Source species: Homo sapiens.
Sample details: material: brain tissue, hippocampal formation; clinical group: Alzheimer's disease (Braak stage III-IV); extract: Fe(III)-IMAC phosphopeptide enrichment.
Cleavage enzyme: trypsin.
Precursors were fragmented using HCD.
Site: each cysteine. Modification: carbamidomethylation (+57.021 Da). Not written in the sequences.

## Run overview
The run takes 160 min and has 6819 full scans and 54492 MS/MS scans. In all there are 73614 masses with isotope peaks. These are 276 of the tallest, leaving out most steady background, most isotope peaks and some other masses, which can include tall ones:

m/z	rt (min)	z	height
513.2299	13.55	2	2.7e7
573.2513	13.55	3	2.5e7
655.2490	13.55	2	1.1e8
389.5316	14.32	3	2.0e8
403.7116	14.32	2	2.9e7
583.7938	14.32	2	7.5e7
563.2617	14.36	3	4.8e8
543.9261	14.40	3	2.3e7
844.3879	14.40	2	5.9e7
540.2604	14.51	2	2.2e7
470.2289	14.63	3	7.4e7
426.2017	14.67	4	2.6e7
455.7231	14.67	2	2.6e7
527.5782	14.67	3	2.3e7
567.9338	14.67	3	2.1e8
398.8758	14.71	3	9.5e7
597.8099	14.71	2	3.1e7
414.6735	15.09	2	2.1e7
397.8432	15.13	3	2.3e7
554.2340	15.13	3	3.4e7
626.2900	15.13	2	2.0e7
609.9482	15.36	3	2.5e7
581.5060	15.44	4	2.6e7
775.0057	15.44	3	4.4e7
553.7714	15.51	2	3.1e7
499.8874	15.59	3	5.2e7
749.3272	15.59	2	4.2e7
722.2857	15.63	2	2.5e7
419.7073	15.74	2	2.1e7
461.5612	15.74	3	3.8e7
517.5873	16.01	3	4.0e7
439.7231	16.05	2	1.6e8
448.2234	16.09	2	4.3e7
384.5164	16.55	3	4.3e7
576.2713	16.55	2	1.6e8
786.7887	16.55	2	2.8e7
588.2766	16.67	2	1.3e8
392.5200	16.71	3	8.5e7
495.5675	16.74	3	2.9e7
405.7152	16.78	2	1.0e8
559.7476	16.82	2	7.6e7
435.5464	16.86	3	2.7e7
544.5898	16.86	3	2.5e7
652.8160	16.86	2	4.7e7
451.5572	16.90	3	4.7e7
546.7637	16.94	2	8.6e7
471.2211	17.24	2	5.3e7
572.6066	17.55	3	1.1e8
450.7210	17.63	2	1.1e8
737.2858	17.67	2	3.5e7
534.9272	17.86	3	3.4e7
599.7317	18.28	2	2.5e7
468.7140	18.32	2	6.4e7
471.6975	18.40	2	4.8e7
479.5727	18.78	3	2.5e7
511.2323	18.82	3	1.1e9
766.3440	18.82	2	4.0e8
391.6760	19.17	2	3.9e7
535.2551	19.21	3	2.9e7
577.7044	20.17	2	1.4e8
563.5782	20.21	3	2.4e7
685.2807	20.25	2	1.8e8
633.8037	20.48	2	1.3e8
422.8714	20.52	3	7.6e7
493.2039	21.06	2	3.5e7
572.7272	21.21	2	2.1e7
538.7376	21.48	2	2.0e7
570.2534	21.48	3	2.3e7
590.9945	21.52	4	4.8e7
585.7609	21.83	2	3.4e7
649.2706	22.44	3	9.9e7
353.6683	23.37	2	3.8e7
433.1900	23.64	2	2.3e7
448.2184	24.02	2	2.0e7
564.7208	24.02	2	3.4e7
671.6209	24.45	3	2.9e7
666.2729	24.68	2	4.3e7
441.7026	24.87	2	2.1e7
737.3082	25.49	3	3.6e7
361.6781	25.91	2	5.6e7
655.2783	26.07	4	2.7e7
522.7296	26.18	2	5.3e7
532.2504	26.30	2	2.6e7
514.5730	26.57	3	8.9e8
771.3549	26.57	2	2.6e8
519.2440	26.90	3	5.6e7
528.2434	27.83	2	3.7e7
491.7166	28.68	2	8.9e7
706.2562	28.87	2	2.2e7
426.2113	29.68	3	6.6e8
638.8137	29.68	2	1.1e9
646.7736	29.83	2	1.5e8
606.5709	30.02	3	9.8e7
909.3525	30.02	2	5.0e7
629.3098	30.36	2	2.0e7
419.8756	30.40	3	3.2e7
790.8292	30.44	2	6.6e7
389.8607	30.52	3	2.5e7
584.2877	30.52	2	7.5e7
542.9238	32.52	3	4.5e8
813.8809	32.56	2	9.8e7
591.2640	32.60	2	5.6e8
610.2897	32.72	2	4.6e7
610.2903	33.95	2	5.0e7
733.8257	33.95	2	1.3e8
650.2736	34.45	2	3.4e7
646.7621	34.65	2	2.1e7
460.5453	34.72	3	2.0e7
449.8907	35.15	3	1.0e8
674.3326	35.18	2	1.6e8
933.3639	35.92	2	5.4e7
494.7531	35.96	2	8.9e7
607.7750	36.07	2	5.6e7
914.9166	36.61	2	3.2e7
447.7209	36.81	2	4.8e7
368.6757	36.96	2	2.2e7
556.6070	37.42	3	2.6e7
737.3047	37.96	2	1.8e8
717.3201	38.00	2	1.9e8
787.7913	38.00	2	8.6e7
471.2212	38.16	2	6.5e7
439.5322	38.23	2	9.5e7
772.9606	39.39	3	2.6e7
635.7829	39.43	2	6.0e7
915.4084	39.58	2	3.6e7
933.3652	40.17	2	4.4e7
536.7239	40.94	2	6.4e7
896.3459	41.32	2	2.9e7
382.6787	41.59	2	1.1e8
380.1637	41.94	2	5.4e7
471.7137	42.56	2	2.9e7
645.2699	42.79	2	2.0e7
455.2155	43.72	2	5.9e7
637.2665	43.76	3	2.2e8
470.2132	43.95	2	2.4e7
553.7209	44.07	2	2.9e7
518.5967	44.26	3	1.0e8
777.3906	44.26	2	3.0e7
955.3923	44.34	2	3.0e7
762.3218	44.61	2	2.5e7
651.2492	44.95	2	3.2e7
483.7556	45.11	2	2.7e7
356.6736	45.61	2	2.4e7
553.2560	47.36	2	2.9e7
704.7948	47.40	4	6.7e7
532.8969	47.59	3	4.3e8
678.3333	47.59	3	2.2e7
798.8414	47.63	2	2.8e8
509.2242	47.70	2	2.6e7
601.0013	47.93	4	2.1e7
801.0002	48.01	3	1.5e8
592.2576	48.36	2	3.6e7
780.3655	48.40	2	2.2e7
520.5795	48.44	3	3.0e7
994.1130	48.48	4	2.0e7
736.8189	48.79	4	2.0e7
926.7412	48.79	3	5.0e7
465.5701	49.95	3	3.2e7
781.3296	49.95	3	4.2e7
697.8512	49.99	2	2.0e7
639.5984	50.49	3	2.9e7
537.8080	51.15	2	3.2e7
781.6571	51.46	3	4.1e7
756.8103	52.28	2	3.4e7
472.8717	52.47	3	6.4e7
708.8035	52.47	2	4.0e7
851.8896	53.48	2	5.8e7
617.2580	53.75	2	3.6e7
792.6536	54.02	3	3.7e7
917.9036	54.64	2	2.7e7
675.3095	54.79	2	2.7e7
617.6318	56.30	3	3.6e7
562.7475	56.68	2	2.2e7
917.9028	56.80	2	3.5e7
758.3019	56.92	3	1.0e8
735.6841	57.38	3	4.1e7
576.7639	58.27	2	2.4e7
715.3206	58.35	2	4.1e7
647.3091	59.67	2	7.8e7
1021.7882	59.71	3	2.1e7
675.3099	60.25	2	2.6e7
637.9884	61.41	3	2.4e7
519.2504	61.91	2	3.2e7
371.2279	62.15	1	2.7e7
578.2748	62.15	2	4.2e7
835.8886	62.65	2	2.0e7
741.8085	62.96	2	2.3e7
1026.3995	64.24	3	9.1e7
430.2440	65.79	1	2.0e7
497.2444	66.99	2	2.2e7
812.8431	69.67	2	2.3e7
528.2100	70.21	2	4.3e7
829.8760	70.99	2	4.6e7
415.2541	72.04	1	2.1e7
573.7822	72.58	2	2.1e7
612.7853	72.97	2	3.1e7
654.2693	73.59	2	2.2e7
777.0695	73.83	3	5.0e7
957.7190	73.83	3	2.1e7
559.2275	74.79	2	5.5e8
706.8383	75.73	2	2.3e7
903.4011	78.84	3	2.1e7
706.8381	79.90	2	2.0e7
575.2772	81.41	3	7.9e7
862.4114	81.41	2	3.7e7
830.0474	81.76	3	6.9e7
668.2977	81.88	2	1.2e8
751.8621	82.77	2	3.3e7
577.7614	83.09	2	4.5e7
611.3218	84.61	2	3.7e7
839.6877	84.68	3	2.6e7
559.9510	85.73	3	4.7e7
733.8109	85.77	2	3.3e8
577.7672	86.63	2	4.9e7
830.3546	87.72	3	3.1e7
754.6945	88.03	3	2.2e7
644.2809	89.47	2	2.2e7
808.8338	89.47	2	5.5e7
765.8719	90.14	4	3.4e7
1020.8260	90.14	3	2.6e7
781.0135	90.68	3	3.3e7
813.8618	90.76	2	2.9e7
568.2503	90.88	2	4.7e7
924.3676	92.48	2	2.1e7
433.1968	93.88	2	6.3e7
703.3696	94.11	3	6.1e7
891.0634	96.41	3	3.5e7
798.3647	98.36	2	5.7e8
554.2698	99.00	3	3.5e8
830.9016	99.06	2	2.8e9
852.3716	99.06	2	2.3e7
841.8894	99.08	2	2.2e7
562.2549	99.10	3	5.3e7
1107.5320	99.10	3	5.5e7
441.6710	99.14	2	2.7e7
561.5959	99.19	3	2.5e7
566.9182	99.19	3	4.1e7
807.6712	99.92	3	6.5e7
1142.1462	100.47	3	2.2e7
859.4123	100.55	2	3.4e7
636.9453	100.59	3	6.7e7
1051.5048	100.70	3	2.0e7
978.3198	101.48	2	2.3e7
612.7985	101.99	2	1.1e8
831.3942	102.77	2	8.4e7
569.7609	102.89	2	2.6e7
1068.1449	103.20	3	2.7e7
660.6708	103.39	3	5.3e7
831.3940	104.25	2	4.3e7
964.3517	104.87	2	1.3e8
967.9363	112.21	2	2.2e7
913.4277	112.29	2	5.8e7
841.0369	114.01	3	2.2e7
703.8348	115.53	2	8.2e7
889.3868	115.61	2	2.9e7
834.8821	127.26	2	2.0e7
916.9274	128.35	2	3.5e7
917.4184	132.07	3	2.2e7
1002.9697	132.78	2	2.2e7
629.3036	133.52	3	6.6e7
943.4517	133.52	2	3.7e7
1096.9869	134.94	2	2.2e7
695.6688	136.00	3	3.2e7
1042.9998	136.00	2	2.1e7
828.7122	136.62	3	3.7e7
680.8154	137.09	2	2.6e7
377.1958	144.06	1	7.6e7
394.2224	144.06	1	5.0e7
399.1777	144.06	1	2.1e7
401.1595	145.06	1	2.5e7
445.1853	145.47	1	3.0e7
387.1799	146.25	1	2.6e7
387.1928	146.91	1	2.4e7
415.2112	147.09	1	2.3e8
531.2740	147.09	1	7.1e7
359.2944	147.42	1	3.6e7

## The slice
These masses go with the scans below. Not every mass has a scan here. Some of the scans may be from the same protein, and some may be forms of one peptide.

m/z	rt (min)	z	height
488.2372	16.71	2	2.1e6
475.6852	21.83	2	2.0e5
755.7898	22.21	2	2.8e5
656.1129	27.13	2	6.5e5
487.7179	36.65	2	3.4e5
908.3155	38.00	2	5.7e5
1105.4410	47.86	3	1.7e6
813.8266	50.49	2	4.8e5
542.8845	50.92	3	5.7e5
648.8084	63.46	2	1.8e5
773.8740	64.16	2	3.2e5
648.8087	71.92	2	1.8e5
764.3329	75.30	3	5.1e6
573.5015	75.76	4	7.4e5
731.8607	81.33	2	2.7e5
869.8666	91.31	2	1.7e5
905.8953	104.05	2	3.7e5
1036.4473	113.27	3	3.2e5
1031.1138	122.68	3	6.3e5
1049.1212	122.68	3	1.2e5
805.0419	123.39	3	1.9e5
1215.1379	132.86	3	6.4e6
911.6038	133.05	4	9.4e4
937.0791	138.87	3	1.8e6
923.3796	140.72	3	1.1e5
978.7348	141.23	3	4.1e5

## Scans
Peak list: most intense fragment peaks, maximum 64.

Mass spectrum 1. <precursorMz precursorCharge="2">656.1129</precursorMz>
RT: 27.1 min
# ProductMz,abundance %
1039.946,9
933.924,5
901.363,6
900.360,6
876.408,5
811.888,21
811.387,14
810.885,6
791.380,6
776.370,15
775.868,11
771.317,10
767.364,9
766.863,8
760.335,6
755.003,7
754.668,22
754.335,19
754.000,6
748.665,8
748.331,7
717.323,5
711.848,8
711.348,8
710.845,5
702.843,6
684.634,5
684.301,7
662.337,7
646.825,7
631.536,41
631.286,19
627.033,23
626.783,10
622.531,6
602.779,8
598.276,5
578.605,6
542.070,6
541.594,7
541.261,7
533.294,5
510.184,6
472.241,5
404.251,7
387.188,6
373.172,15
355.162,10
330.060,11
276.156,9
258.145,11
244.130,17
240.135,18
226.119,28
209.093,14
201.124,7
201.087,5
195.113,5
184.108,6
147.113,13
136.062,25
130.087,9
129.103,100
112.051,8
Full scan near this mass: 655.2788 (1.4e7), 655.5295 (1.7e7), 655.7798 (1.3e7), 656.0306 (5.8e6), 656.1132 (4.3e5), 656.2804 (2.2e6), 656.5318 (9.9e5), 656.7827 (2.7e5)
Proposed peptides: none found

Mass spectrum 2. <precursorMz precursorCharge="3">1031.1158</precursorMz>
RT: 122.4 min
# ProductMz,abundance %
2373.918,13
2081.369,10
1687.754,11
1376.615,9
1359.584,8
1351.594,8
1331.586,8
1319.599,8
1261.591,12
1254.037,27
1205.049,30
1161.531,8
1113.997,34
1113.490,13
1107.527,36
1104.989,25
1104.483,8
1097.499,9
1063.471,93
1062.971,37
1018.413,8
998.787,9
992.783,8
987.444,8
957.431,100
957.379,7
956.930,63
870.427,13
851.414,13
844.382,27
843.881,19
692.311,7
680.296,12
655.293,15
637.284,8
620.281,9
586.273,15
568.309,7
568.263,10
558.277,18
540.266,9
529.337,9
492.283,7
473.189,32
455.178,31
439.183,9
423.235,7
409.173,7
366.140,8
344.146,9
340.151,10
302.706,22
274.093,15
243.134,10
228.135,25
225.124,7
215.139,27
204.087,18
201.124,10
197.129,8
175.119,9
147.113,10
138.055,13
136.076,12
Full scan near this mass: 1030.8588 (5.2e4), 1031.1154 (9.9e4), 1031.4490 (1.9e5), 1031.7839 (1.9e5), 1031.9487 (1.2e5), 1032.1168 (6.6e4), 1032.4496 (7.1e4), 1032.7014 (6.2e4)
Proposed peptides:
1) ELDDISLT[Phospho]PDPEPTHEDPNYLMANER (55%)
2) ELDDIS[Phospho]LTPDPEPTHEDPNYLMANER (35%)
Source protein: Protein RUFY3 (RUFY3, Q7L099)
Explained peaks for the leading candidate: 175.119 y1 | 620.281 y5 | 1107.527 y9 | 1351.594 y11 | 843.881 y14(2+) | 956.930 y16(2+) | 1062.971 y18(2+) | 243.134 b2 | 473.189 b4 | 586.273 b5 | 1104.483 y19-98(2+) | 225.124 b2-18 | 340.151 b3-18 | 455.178 b4-18 | 568.263 b5-18 | 655.293 b6-18 | 215.139 a2 | 558.277 a5 | 344.146 LDD internal | 439.183 PDPE internal | 637.284 PDPEPT internal | 136.076 immonium Y | 844.382 y14(2+) iso1 | 957.431 y16(2+) iso1 | 1063.471 y18(2+) iso1

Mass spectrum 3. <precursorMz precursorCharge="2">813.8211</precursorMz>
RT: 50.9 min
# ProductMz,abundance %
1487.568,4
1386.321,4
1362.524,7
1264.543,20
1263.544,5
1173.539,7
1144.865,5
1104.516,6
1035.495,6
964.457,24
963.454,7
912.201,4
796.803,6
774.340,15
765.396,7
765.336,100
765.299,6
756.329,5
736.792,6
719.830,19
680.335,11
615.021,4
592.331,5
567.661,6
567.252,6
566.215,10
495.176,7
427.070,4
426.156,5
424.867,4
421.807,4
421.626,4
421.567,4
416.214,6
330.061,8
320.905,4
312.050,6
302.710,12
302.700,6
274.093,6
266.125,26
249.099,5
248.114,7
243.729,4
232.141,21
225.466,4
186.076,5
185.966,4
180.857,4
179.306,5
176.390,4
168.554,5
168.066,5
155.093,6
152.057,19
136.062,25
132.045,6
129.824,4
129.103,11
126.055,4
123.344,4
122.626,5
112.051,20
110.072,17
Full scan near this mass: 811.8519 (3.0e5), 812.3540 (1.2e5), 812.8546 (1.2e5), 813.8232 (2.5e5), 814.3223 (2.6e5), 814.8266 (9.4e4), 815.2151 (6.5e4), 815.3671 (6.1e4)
Proposed peptides:
1) HQCS[Phospho]APADLGYDGR (99%)
Source protein: Protein phosphatase 1E (PPM1E, Q8WY54)
Explained peaks: 232.141 y2 | 567.252 y5 | 680.335 y6 | 963.454 y9 | 266.125 b2 | 426.156 b3 | 1263.544 y12-98 | 248.114 b2-18 | 249.099 b2-17 | 495.176 b4-98 | 566.215 b5-98 | 110.072 immonium H

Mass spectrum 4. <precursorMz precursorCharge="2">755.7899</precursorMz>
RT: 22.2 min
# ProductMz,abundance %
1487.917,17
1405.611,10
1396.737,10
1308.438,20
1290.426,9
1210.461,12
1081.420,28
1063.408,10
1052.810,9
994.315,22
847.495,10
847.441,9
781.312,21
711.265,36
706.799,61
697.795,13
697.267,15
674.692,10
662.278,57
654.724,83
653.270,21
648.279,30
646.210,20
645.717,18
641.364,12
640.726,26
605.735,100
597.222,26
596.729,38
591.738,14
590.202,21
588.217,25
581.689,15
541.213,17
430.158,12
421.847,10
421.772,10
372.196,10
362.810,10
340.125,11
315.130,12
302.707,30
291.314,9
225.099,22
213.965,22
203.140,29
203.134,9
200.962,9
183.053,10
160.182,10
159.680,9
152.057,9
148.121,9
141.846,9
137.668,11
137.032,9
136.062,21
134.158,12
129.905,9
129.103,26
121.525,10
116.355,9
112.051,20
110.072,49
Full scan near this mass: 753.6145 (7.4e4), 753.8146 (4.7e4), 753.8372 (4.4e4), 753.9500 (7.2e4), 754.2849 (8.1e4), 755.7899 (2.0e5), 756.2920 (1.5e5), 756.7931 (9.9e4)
Proposed peptides:
1) HSDS[Phospho]KEDDGQEIA (99%)
Source protein: CD276 antigen (CD276, Q5ZPR3)
Explained peaks: 203.140 y2 | 225.099 b2 | 340.125 b3 | 994.315 b8 | 590.202 b10(2+) | 1308.438 b11 | 654.724 b11(2+) | 711.265 b12(2+) | 781.312 b7-98 | 1081.420 b10-98 | 541.213 b10-98(2+) | 581.689 b10-17(2+) | 1210.461 b11-98 | 1290.426 b11-18 | 605.735 b11-98(2+) | 645.717 b11-18(2+) | 646.210 b11-17(2+) | 662.278 b12-98(2+) | 706.799 prec-98(2+) | 315.130 GQE internal | 430.158 DGQE internal | 110.072 immonium H

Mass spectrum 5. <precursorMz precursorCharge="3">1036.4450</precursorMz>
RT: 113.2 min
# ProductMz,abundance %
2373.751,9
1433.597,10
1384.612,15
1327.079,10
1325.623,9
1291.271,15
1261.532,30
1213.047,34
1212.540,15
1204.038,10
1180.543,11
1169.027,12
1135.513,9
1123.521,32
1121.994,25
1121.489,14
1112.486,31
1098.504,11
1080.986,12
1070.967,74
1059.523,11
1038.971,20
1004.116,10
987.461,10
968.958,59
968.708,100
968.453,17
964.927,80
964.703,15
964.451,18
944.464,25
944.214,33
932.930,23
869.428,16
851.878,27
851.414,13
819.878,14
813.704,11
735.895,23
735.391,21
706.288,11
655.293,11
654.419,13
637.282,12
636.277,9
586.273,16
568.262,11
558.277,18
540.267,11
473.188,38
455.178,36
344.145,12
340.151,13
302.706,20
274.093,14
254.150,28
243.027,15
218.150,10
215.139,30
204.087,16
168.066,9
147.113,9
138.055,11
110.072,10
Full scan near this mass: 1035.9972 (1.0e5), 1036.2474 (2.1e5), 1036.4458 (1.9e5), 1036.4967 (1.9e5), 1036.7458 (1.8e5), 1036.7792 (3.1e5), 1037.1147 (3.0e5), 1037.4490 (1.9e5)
Proposed peptides:
1) ELDDISLT[Phospho]PDPEPTHEDPNYLM[Oxidation]ANER (90%)
Source protein: Protein RUFY3 (RUFY3, Q7L099)
Explained peaks: 636.277 y5 | 1123.521 y9 | 851.878 y14(2+) | 964.927 y16(2+) | 1070.967 y18(2+) | 1261.532 y21(2+) | 473.188 b4 | 586.273 b5 | 1059.523 y9-64 | 819.878 y14-64(2+) | 932.930 y16-64(2+) | 1038.971 y18-64(2+) | 1112.486 y19-98(2+) | 1169.027 y20-98(2+) | 1212.540 y21-98(2+) | 340.151 b3-18 | 455.178 b4-18 | 568.262 b5-18 | 655.293 b6-18 | 869.428 b8-98 | 215.139 a2 | 558.277 a5 | 344.145 LDD internal | 637.282 PDPEPT internal | 110.072 immonium H | 1213.047 y21-98(2+) iso1

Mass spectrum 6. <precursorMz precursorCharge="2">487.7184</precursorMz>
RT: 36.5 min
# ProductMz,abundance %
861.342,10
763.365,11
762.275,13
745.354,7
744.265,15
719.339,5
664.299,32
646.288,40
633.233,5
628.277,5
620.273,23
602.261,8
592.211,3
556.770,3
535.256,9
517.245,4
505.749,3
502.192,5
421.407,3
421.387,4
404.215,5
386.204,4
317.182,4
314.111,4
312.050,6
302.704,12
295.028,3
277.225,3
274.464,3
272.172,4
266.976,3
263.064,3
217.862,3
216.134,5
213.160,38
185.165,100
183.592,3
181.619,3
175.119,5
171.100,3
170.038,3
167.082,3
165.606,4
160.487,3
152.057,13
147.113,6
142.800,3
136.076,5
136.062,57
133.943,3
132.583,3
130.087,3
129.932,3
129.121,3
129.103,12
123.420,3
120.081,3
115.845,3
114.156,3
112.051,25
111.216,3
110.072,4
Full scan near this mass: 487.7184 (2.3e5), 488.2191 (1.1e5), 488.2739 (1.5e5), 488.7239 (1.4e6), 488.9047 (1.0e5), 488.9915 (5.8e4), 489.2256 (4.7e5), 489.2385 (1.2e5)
Proposed peptides:
1) IVEMSTS[Phospho]K (95%)
Source protein: Eukaryotic translation initiation factor 5A-1 (EIF5A, P63241) (or a close relative)
Explained peaks: 147.113 y1 | 314.111 y2 | 502.192 y4 | 633.233 y5 | 762.275 y6 | 861.342 y7 | 213.160 b2 | 129.103 y1-18 | 130.087 y1-17 | 216.134 y2-98 | 317.182 y3-98 | 404.215 y4-98 | 535.256 y5-98 | 664.299 y6-98 | 744.265 y6-18 | 763.365 y7-98 | 185.165 a2

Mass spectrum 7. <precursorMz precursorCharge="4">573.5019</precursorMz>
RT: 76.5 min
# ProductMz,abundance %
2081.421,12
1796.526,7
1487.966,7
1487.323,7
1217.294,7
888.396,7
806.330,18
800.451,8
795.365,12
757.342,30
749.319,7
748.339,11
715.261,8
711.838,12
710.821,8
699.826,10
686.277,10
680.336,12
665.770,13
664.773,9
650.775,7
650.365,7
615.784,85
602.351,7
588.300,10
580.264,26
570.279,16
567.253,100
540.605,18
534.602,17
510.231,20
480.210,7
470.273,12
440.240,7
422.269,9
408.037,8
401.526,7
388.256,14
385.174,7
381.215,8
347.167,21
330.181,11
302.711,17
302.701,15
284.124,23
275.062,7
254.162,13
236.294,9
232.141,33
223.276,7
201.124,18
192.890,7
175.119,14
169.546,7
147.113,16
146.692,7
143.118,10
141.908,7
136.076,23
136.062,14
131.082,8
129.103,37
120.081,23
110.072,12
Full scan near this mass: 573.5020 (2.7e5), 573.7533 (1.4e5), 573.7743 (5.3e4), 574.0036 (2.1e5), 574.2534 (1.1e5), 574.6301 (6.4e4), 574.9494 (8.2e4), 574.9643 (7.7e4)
Relative to scan 3, the neutral mass is about 664.35 Da heavier. The peaks in common include that scan's y2, y5 and y6.
Proposed peptides:
1) RPWPQHQCS[Phospho]APADLGYDGR (99%)
Source protein: Protein phosphatase 1E (PPM1E, Q8WY54)
Explained peaks: 175.119 y1 | 232.141 y2 | 347.167 y3 | 510.231 y4 | 567.253 y5 | 680.336 y6 | 795.365 y7 | 254.162 b2 | 440.240 b3 | 664.773 b10(2+) | 806.330 b13(2+) | 580.264 b9-98(2+) | 615.784 b10-98(2+) | 699.826 b12-98(2+) | 757.342 b13-98(2+) | 284.124 PAD internal | 110.072 immonium H | 136.076 immonium Y

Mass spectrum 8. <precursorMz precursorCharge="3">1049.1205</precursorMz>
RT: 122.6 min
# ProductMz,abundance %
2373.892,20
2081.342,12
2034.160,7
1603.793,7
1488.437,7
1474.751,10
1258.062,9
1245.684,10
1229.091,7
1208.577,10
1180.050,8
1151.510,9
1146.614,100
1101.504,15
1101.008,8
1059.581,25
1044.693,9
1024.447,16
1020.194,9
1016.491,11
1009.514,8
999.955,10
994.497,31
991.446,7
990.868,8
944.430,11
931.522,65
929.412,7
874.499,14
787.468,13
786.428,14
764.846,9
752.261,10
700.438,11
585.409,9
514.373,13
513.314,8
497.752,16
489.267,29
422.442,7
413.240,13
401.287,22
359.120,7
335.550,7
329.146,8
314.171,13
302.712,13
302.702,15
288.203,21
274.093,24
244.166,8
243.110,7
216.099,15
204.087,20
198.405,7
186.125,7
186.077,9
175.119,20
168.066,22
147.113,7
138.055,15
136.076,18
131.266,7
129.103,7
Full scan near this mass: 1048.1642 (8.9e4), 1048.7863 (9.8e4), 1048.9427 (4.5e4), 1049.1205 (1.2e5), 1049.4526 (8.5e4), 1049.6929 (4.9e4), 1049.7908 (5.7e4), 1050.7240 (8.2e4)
Proposed peptides:
1) QNS[Phospho]LNDEGCQSDLEDNVSQGSSDALLLR isolated at M+1 (95%)
Source protein: BTB/POZ domain-containing protein KCTD8 (KCTD8, Q6ZWB6)
Explained peaks: 175.119 y1 | 288.203 y2 | 401.287 y3 | 514.373 y4 | 585.409 y5 | 700.438 y6 | 787.468 y7 | 874.499 y8 | 931.522 y9 | 1059.581 y10 | 1146.614 y11 | 1245.684 y12 | 1474.751 y14 | 1603.793 y15 | 243.110 b2 | 752.261 b6 | 329.146 DNV internal | 359.120 NDE internal | 413.240 DALL internal

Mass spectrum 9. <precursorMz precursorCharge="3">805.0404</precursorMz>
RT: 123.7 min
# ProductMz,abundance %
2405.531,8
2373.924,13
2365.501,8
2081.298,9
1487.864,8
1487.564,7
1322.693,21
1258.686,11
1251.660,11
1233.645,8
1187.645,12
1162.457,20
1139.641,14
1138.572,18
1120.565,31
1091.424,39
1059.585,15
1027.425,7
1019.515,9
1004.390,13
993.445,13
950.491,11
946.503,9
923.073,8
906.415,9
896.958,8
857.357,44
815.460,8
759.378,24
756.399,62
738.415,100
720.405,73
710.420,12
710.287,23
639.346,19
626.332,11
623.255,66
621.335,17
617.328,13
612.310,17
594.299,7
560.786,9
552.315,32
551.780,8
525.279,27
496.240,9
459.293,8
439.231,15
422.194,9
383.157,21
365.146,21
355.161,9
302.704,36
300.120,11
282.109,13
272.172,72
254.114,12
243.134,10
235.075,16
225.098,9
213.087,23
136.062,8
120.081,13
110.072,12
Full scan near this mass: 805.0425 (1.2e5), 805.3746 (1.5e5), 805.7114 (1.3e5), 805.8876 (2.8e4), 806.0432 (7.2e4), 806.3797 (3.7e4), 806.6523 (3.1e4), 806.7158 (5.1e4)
Proposed peptides:
1) HSTLLSVPDSTLASM[Oxidation]FSPSS[Phospho]PR (95%)
2) HSTLLSVPDSTLASM[Oxidation]FSPS[Phospho]SPR (5%)
Source protein: BTB/POZ domain-containing protein KCTD8 (KCTD8, Q6ZWB6)
Explained peaks for the leading candidate: 272.172 y2 | 623.255 y5 | 710.287 y6 | 857.357 y7 | 1004.390 y8 | 1091.424 y9 | 1162.457 y10 | 225.098 b2 | 439.231 b4 | 552.315 b5 | 639.346 b6 | 738.415 b7 | 950.491 b9 | 1138.572 b11 | 1251.660 b12 | 626.332 b12(2+) | 1322.693 b13 | 525.279 y5-98 | 612.310 y6-98 | 759.378 y7-98 | 906.415 y8-98 | 993.445 y9-98 | 1027.425 y9-64 | 621.335 b6-18 | 720.405 b7-18 | 1019.515 b10-18 | 1120.565 b11-18 | 560.786 b11-18(2+) | 1233.645 b12-18 | 617.328 b12-18(2+) | 710.420 a7 | 213.087 PD internal | 235.075 SM[Oxidation] internal | 282.109 PDS-18 internal | 300.120 PDS internal | 110.072 immonium H | 120.081 immonium F

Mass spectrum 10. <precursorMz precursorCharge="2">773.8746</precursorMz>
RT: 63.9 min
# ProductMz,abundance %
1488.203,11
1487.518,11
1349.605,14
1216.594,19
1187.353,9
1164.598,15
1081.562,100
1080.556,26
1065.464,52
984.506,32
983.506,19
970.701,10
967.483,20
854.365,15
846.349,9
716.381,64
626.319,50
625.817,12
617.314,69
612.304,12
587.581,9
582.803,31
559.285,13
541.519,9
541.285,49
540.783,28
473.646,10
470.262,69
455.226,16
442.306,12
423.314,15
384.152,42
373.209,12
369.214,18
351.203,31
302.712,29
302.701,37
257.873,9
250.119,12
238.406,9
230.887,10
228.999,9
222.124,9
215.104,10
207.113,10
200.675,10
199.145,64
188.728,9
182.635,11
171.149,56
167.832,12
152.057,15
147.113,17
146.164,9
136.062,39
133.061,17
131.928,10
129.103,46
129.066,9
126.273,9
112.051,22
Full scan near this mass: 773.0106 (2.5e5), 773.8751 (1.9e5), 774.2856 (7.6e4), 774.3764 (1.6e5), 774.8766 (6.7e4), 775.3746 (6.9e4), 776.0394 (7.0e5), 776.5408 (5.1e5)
Proposed peptides:
1) VVST[Phospho]PPSVTEPPEK (65%)
2) VVS[Phospho]TPPSVTEPPEK (25%)
Source protein: A-kinase anchor protein 1, mitochondrial (AKAP1, Q92667)
Explained peaks for the leading candidate: 147.113 y1 | 373.209 y3 | 470.262 y4 | 983.506 y9 | 1080.556 y10 | 540.783 y10(2+) | 199.145 b2 | 129.103 y1-18 | 625.817 y12-98(2+) | 369.214 b4-98 | 171.149 a2

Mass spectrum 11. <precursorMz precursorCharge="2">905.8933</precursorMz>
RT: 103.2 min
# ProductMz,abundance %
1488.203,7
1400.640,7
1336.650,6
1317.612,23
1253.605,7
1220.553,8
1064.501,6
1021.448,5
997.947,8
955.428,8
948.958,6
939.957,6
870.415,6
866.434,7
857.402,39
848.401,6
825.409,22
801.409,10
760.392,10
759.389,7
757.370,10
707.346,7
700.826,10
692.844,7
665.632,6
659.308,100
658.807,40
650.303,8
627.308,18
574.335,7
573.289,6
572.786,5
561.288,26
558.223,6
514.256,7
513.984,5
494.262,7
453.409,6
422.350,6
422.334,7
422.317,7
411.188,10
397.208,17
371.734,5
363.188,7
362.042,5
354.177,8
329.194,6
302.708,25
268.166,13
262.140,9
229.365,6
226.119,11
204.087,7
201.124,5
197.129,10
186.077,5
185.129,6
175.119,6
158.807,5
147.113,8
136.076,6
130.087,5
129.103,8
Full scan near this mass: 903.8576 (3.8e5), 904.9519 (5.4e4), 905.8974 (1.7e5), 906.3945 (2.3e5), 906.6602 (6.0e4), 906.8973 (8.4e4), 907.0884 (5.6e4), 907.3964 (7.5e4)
Proposed peptides:
1) [Acetyl]-SALT[Phospho]PPTDM[Oxidation]PTPTTDK (90%)
2) [Acetyl]-S[Phospho]ALTPPTDM[Oxidation]PTPTTDK (5%)
Source protein: Protein RUFY3 (RUFY3, Q7L099)
Explained peaks for the leading candidate: 147.113 y1 | 262.140 y2 | 363.188 y3 | 561.288 y5 | 759.389 y7 | 1021.448 y9 | 658.807 y12(2+) | 129.103 y1-18 | 130.087 y1-17 | 397.208 b4-98 | 494.262 b5-98 | 411.188 PPTD internal | 558.223 PPTDM[Oxidation] internal

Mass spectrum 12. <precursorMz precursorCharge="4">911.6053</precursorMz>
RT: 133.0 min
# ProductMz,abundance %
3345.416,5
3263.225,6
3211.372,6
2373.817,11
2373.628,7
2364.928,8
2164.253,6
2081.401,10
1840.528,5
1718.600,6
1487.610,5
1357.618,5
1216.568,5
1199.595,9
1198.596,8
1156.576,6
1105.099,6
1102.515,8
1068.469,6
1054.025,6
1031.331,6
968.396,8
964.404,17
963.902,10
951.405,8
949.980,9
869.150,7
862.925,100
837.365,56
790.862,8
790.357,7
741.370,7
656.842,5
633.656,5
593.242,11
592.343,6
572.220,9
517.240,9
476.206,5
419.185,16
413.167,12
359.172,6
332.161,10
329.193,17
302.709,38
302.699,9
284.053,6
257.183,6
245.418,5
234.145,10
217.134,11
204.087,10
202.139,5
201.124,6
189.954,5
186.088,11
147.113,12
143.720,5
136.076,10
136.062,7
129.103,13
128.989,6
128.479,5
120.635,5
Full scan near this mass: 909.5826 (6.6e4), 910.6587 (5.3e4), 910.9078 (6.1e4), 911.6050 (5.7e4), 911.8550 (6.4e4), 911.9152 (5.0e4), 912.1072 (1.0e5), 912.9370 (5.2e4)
Proposed peptides:
1) GQPYAT[Phospho]EWSDDESGNPFGGSETN[Deamidated]GGANPFEDDSK (85%)
Source protein: Protein kinase C and casein kinase substrate in neurons protein 1 (PACSIN1, Q9BY11)
Explained peaks: 147.113 y1 | 234.145 y2 | 593.242 y5 | 837.365 y7 | 419.185 y7(2+) | 951.405 y8 | 476.206 y8(2+) | 963.902 y19(2+) | 186.088 b2 | 517.240 b5 | 129.103 y1-18 | 332.161 PYA internal | 359.172 NPF internal | 136.076 immonium Y | 964.404 y19(2+) iso1

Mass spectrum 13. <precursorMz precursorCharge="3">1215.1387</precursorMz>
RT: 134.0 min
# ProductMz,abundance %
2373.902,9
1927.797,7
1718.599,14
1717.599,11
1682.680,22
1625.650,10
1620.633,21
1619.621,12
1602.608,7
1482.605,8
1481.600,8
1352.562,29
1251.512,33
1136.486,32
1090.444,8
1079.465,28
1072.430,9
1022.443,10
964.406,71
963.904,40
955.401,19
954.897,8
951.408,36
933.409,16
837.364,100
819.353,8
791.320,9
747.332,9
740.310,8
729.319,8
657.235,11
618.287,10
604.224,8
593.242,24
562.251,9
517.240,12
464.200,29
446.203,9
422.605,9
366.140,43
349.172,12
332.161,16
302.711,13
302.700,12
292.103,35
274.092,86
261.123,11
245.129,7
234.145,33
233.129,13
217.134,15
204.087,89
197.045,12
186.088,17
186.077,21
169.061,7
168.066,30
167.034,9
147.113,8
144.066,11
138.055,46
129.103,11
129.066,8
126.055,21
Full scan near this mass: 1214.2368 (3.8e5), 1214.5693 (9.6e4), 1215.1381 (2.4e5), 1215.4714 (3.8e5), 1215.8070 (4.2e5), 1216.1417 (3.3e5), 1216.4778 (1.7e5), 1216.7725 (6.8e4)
The same neutral mass as scan 12, in a different charge state. A modification may sit on another residue here, which would move the fragments between the two sites. Recurring here: scan 12's b2, b5, y1, y2, y5, y7 and y8.
Proposed peptides:
1) GQPYATEWSDDESGNPFGGS[Phospho]ETN[Deamidated]GGANPFEDDSK (90%)
Source protein: Protein kinase C and casein kinase substrate in neurons protein 1 (PACSIN1, Q9BY11)
Explained peaks: 147.113 y1 | 234.145 y2 | 349.172 y3 | 464.200 y4 | 593.242 y5 | 740.310 y6 | 837.364 y7 | 951.408 y8 | 1022.443 y9 | 1079.465 y10 | 1136.486 y11 | 1251.512 y12 | 1352.562 y13 | 1481.600 y14 | 186.088 b2 | 446.203 b4 | 517.240 b5 | 618.287 b6 | 747.332 b7 | 933.409 b8 | 129.103 y1-18 | 819.353 y7-18 | 954.897 y19-98(2+) | 169.061 b2-17 | 729.319 b7-18 | 1619.621 b15-18 | 129.066 GA internal | 217.134 PF-28 internal | 233.129 PY-28 internal | 245.129 PF internal | 261.123 PY internal | 332.161 PYA internal | 562.251 PYATE internal | 604.224 PFEDD internal | 1482.605 y14 iso1 | 1620.633 b15-18 iso1

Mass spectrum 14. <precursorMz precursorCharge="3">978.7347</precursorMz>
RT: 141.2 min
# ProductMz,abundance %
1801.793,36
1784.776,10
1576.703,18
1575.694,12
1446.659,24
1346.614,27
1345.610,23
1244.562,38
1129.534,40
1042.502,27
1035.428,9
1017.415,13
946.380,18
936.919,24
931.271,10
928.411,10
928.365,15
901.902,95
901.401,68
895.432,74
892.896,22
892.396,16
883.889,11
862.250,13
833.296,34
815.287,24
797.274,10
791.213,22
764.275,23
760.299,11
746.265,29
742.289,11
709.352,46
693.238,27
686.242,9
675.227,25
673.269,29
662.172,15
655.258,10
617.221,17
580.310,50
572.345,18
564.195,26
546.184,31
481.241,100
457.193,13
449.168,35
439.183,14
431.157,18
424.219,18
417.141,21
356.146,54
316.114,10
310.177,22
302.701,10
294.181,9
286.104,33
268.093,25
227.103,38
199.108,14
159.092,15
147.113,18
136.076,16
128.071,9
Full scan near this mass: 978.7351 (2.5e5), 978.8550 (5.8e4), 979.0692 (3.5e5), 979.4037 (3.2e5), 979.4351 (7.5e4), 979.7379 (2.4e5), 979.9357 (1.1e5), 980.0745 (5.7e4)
Proposed peptides:
1) [Acetyl]-SSS[Phospho]YDEASLAPEETTDSFWEVGNYK (55%)
2) [Acetyl]-SS[Phospho]SYDEASLAPEETTDSFWEVGNYK (35%)
3) [Acetyl]-S[Phospho]SSYDEASLAPEETTDSFWEVGNYK (10%)
Source protein: Protein kinase C and casein kinase substrate in neurons protein 1 (PACSIN1, Q9BY11)
Explained peaks for the leading candidate: 147.113 y1 | 310.177 y2 | 424.219 y3 | 481.241 y4 | 580.310 y5 | 709.352 y6 | 895.432 y7 | 1042.502 y8 | 1129.534 y9 | 1244.562 y10 | 1345.610 y11 | 1446.659 y12 | 1575.694 y13 | 1801.793 y15 | 901.401 y15(2+) | 936.919 y16(2+) | 662.172 b5 | 791.213 b6 | 862.250 b7 | 1784.776 y15-17 | 892.396 y15-18(2+) | 892.896 y15-17(2+) | 928.411 y16-17(2+) | 286.104 b3-98 | 449.168 b4-98 | 564.195 b5-98 | 693.238 b6-98 | 764.275 b7-98 | 931.271 b8-18 | 1035.428 b10-98 | 199.108 PE-28 internal | 227.103 PE internal | 316.114 DEA internal | 356.146 PEE internal | 457.193 PEET internal | 673.269 PEETTD internal | 136.076 immonium Y | 159.092 immonium W | 901.902 y15(2+) iso1 | 1346.614 y11 iso1 | 1576.703 y13 iso1

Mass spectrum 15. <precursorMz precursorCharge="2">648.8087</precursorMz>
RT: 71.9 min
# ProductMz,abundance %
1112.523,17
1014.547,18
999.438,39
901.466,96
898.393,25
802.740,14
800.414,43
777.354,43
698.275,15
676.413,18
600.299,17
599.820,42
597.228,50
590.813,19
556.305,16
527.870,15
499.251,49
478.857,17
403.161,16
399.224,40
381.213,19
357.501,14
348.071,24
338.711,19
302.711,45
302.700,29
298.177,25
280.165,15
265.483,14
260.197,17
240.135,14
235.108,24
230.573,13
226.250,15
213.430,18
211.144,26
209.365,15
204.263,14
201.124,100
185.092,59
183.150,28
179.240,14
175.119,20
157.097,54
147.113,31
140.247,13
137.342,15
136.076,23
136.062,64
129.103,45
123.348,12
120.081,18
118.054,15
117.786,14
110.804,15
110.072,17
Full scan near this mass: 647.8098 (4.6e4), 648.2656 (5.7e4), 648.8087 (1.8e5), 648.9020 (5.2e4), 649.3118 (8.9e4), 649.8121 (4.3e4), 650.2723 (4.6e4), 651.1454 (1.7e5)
Proposed peptides:
1) SPITSLTPGES[Phospho]K (99%)
Source protein: Synaptotagmin-11 (SYT11, Q9BT88)
Explained peaks: 147.113 y1 | 597.228 y5 | 698.275 y6 | 898.393 y8 | 999.438 y9 | 1112.523 y10 | 185.092 b2 | 298.177 b3 | 399.224 b4 | 129.103 y1-18 | 499.251 y5-98 | 600.299 y6-98 | 800.414 y8-98 | 901.466 y9-98 | 1014.547 y10-98 | 556.305 y11-98(2+) | 280.165 b3-18 | 381.213 b4-18 | 157.097 a2 | 599.820 prec-98(2+) | 183.150 PI-28 internal | 201.124 SL internal | 211.144 PI internal

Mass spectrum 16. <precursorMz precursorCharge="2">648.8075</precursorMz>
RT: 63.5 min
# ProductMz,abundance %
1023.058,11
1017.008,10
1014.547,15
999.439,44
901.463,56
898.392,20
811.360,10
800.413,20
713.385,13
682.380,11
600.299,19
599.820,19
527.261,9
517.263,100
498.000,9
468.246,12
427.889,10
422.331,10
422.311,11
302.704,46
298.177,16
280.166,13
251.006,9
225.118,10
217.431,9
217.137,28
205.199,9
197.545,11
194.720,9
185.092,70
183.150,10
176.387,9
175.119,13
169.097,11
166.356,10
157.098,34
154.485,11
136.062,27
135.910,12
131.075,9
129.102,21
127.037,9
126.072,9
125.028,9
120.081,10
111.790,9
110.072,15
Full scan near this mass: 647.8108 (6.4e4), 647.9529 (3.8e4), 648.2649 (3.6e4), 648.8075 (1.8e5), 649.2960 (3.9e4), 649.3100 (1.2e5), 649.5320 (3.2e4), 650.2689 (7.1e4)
Same precursor as scan 15, but 8 min earlier. A modification may sit on another residue here, which would move the fragments between the two sites. The peaks in common include that scan's b2, b3, y8 and y9.
Proposed peptides:
1) SPITSLT[Phospho]PGESK (99%)
Source protein: Synaptotagmin-11 (SYT11, Q9BT88)
Explained peaks: 517.263 y5 | 811.360 y7 | 898.392 y8 | 999.439 y9 | 185.092 b2 | 298.177 b3 | 129.102 y1-18 | 600.299 y6-98 | 713.385 y7-98 | 800.413 y8-98 | 901.463 y9-98 | 1014.547 y10-98 | 280.166 b3-18 | 468.246 b5-18 | 682.380 b7-98 | 157.098 a2 | 599.820 prec-98(2+)

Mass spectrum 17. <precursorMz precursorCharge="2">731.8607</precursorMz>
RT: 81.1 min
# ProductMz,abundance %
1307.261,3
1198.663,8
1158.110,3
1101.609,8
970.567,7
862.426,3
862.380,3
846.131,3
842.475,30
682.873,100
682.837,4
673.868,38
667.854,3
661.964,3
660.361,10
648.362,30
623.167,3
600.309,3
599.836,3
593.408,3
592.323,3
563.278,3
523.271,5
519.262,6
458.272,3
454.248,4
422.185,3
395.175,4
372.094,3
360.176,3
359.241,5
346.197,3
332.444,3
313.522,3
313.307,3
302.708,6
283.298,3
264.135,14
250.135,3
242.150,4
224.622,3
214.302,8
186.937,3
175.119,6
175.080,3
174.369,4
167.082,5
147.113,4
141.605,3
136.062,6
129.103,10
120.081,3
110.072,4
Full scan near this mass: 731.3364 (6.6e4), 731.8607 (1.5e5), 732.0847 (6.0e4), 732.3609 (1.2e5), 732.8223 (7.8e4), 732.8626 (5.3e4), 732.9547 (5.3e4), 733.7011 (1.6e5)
Proposed peptides:
1) S[Phospho]PPMKPSALDAIR (99%)
Source protein: Reticulon-1 (RTN1, Q16799)
Explained peaks: 175.119 y1 | 359.241 y3 | 842.475 y8 | 970.567 y9 | 1101.609 y10 | 1198.663 y11 | 599.836 y11(2+) | 648.362 y12(2+) | 167.082 b2-98 | 264.135 b3-98 | 395.175 b4-98 | 523.271 b5-98 | 682.873 prec-98(2+) | 454.248 PPMK internal

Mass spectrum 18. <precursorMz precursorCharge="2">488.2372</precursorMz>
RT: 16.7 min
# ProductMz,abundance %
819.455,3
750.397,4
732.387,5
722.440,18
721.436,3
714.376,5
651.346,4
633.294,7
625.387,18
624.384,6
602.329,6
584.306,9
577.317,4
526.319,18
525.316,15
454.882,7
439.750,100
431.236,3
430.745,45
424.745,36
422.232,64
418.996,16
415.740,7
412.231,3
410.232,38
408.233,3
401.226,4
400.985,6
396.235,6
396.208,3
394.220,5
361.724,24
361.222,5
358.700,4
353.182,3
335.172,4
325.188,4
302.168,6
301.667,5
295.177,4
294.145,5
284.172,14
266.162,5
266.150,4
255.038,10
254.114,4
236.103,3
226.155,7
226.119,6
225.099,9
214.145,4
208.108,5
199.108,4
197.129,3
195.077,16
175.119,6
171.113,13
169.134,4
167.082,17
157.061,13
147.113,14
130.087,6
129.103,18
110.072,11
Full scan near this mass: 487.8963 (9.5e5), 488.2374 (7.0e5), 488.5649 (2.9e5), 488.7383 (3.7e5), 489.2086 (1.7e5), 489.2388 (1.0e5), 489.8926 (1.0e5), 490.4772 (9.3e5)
Proposed peptides:
1) SS[Phospho]PVLQHK (60%)
2) S[Phospho]SPVLQHK (30%)
Source protein: Girdin (CCDC88A, Q3V6T2)
Explained peaks for the leading candidate: 147.113 y1 | 284.172 y2 | 412.231 y3 | 525.316 y4 | 624.384 y5 | 721.436 y6 | 361.222 y6(2+) | 255.038 b2 | 129.103 y1-18 | 130.087 y1-17 | 266.162 y2-18 | 394.220 y3-18 | 157.061 b2-98 | 254.114 b3-98 | 353.182 b4-98 | 110.072 immonium H

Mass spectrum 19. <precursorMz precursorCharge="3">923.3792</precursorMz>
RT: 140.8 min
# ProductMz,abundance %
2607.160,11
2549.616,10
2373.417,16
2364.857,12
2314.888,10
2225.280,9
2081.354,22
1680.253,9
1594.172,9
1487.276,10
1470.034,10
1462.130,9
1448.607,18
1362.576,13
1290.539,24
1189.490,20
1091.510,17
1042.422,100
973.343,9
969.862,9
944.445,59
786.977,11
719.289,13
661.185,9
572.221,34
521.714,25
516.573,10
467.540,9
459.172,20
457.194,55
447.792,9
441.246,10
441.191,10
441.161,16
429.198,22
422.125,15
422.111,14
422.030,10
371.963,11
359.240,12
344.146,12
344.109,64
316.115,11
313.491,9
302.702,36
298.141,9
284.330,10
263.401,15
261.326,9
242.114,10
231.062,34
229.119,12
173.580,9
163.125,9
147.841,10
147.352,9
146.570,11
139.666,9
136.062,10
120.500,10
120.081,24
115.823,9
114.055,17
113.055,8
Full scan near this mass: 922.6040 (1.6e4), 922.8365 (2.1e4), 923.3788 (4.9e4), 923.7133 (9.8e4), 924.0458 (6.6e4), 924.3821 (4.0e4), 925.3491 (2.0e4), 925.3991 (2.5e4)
Proposed peptides:
1) [Acetyl]-ADDLDFETGDAGASATFPMQCS[Phospho]ALR (90%)
Source protein: Eukaryotic translation initiation factor 5A-1 (EIF5A, P63241) (or a close relative)
Explained peaks: 359.240 y3 | 1042.422 y8 | 521.714 y8(2+) | 1189.490 y9 | 1290.539 y10 | 1448.607 y12 | 114.055 b1 | 344.109 b3 | 457.194 b4 | 572.221 b5 | 719.289 b6 | 944.445 y8-98 | 1091.510 y9-98 | 316.115 a3 | 429.198 a4 | 229.119 DL internal | 231.062 DD internal | 344.146 DDL internal | 459.172 DDLD internal | 120.081 immonium F

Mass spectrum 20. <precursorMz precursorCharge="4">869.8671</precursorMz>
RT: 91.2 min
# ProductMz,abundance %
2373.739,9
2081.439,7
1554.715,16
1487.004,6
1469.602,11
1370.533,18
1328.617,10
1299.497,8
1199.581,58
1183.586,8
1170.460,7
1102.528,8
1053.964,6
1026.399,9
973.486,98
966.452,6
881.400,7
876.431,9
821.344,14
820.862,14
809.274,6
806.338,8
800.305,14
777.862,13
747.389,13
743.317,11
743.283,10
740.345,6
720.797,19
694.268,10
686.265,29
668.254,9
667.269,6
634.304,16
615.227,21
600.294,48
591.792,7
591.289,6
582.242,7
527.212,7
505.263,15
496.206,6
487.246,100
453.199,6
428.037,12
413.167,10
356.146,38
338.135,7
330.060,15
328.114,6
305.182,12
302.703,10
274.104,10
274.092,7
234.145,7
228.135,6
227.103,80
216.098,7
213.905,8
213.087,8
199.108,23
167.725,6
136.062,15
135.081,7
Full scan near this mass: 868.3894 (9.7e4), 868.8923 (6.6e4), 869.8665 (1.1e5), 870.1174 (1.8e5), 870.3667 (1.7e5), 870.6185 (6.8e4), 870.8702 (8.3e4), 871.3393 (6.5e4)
Proposed peptides:
1) ASDPDEAGGPEGSEAVQS[Phospho]GTPEEPEPELEAEASK (55%)
2) ASDPDEAGGPEGSEAVQSGT[Phospho]PEEPEPELEAEASK (45%)
Source protein: Nucleolar protein 3 (NOL3, O60936)
Explained peaks for the leading candidate: 234.145 y2 | 305.182 y3 | 505.263 y5 | 634.304 y6 | 747.389 y7 | 876.431 y8 | 973.486 y9 | 487.246 y9(2+) | 1102.528 y10 | 1199.581 y11 | 600.294 y11(2+) | 1328.617 y12 | 1554.715 y14 | 777.862 y14(2+) | 1053.964 y19(2+) | 274.104 b3 | 615.227 b6 | 686.265 b7 | 743.283 b8 | 800.305 b9 | 1026.399 b11 | 1170.460 b13 | 1299.497 b14 | 1370.533 b15 | 1469.602 b16 | 591.289 y11-18(2+) | 668.254 b7-18 | 199.108 TP internal | 213.087 DP internal | 227.103 PE internal | 228.135 VQ internal | 328.114 DPD internal | 338.135 PEE-18 internal | 356.146 PEE internal | 413.167 PDEA internal | 453.199 PEEP internal | 527.212 PDEAGG internal | 582.242 PEEPE internal | 591.792 y11-18(2+) iso1

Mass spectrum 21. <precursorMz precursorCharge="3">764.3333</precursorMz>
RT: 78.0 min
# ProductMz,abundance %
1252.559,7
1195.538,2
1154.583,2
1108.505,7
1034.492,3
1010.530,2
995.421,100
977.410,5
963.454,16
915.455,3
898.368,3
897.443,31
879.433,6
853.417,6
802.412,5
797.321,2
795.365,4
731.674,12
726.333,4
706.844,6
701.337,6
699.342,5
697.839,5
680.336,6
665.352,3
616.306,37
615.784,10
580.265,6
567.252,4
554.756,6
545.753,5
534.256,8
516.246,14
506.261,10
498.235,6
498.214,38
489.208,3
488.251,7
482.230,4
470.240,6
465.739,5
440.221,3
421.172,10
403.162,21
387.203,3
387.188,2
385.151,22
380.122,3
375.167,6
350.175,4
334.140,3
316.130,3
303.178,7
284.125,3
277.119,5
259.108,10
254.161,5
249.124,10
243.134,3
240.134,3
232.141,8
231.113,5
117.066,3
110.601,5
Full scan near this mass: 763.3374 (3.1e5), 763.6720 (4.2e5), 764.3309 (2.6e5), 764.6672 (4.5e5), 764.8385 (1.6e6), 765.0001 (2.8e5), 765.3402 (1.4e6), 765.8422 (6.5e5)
Same neutral mass as scan 7, at another charge. Recurring here: that scan's b2, y2, y5, y6 and y7.
Proposed peptides:
1) RPWPQHQCS[Phospho]APADLGYDGR (99%)
Source protein: Protein phosphatase 1E (PPM1E, Q8WY54)
Explained peaks: 232.141 y2 | 567.252 y5 | 680.336 y6 | 795.365 y7 | 963.454 y9 | 482.230 y9(2+) | 1034.492 y10 | 254.161 b2 | 665.352 b5 | 802.412 b6 | 465.739 b7(2+) | 545.753 b8(2+) | 580.265 b9-98(2+) | 615.784 b10-98(2+) | 797.321 b13-18(2+) | 731.674 prec-98(3+)

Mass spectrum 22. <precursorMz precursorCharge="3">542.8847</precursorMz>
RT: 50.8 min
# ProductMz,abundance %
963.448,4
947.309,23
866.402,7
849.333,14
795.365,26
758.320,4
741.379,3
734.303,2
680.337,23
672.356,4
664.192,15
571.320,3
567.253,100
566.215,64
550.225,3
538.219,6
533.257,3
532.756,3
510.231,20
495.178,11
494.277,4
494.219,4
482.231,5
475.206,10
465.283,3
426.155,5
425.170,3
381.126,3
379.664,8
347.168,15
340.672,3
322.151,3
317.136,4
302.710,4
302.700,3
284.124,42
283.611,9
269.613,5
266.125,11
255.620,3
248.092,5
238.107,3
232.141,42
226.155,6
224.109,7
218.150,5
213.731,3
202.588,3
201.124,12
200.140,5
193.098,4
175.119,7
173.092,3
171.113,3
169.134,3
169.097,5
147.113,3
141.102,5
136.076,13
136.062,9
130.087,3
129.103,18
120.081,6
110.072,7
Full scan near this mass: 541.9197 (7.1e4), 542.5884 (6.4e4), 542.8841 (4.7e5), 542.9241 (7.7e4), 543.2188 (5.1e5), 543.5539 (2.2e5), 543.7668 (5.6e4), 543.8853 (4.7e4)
Same neutral mass as scan 3, at another charge and at about the same time. The peaks in common include scan 3's b2, b3, y2, y5, y6 and y9.
Proposed peptides:
1) HQCS[Phospho]APADLGYDGR (99%)
Source protein: Protein phosphatase 1E (PPM1E, Q8WY54)
Explained peaks: 175.119 y1 | 232.141 y2 | 347.168 y3 | 510.231 y4 | 255.620 y4(2+) | 567.253 y5 | 680.337 y6 | 340.672 y6(2+) | 795.365 y7 | 866.402 y8 | 963.448 y9 | 482.231 y9(2+) | 266.125 b2 | 426.155 b3 | 664.192 b5 | 381.126 b6(2+) | 947.309 b8 | 550.225 y5-17 | 495.178 b4-98 | 248.092 b4-98(2+) | 566.215 b5-98 | 283.611 b5-98(2+) | 734.303 b7-98 | 849.333 b8-98 | 425.170 b8-98(2+) | 141.102 AP-28 internal | 169.097 AP internal | 171.113 LG internal | 284.124 PAD internal | 110.072 immonium H | 136.076 immonium Y

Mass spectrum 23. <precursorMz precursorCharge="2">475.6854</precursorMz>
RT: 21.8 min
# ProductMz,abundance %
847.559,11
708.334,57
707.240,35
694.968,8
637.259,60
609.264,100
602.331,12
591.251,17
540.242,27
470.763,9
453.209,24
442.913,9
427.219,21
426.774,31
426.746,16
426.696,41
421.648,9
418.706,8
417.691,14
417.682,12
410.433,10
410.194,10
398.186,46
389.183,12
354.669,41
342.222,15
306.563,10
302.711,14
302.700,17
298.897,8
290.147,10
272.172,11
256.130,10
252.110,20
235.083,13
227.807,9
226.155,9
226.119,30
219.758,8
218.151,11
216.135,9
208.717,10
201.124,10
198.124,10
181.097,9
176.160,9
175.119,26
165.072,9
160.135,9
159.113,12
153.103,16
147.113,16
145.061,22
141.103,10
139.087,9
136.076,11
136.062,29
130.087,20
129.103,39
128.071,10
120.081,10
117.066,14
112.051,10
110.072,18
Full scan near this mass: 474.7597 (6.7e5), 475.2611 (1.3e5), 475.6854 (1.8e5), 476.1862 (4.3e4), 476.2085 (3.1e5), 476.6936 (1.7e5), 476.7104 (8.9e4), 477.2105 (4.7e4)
Proposed peptides:
1) GSVS[Phospho]SYDR (98%)
Source protein: Protein kinase C and casein kinase substrate in neurons protein 1 (PACSIN1, Q9BY11)
Explained peaks: 175.119 y1 | 290.147 y2 | 453.209 y3 | 540.242 y4 | 707.240 y5 | 145.061 b2 | 609.264 y5-98 | 708.334 y6-98 | 354.669 y6-98(2+) | 398.186 y7-98(2+) | 226.119 b3-18 | 117.066 a2 | 216.135 a3 | 426.696 prec-98(2+) | 136.076 immonium Y

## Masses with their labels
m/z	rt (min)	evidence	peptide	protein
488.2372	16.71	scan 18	SS[Phospho]PVLQHK (site uncertain)	CCDC88A
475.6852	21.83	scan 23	GSVS[Phospho]SYDR	PACSIN1
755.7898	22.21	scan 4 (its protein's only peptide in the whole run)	HSDS[Phospho]KEDDGQEIA	CD276 (rests on one peptide)
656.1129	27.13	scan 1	unlabelled	-
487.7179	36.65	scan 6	IVEMSTS[Phospho]K	EIF5A (or a close relative)
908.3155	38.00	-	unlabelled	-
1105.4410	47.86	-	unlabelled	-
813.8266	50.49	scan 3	HQCS[Phospho]APADLGYDGR	PPM1E
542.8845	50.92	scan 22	HQCS[Phospho]APADLGYDGR	PPM1E
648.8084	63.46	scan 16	SPITSLT[Phospho]PGESK	SYT11
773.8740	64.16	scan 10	VVST[Phospho]PPSVTEPPEK (site uncertain)	AKAP1
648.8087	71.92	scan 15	SPITSLTPGES[Phospho]K	SYT11
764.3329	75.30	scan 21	RPWPQHQCS[Phospho]APADLGYDGR	PPM1E
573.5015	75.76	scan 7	RPWPQHQCS[Phospho]APADLGYDGR	PPM1E
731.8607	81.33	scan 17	S[Phospho]PPMKPSALDAIR	RTN1
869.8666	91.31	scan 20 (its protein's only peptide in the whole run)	ASDPDEAGGPEGSEAVQS[Phospho]GTPEEPEPELEAEASK (site uncertain)	NOL3 (rests on one peptide)
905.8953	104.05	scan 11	[Acetyl]-SALT[Phospho]PPTDM[Oxidation]PTPTTDK (site uncertain)	RUFY3
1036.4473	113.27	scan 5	ELDDISLT[Phospho]PDPEPTHEDPNYLM[Oxidation]ANER	RUFY3
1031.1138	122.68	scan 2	ELDDISLT[Phospho]PDPEPTHEDPNYLMANER (site uncertain)	RUFY3
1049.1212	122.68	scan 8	QNS[Phospho]LNDEGCQSDLEDNVSQGSSDALLLR isolated at M+1	KCTD8
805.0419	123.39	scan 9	HSTLLSVPDSTLASM[Oxidation]FSPSS[Phospho]PR (site uncertain)	KCTD8
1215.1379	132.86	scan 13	GQPYATEWSDDESGNPFGGS[Phospho]ETN[Deamidated]GGANPFEDDSK	PACSIN1
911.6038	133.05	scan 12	GQPYAT[Phospho]EWSDDESGNPFGGSETN[Deamidated]GGANPFEDDSK	PACSIN1
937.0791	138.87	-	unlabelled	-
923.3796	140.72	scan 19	[Acetyl]-ADDLDFETGDAGASATFPMQCS[Phospho]ALR	EIF5A (or a close relative)
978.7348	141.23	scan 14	[Acetyl]-SSS[Phospho]YDEASLAPEETTDSFWEVGNYK (site uncertain)	PACSIN1

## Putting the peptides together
- Scans 2, 5 and 11: 2 peptides of Protein RUFY3 (RUFY3, Q7L099). These scans cover residues 2-17 and 44-69 of its 469 residues.
- Scans 3, 7, 21 and 22: 2 peptides of Protein phosphatase 1E (PPM1E, Q8WY54). These scans cover residues 527-545 of its 755 residues.
- Scans 6 and 19: 2 peptides of Eukaryotic translation initiation factor 5A-1 (EIF5A, P63241). These scans cover residues 2-26 and 40-47 of its 154 residues. Each could also come from a close relative.
- Scans 8 and 9: 2 peptides of BTB/POZ domain-containing protein KCTD8 (KCTD8, Q6ZWB6). These scans cover residues 59-80 and 153-180 of its 473 residues.
- Scans 12, 13, 14 and 23: 3 peptides of Protein kinase C and casein kinase substrate in neurons protein 1 (PACSIN1, Q9BY11). These scans cover residues 2-26 and 345-386 of its 444 residues.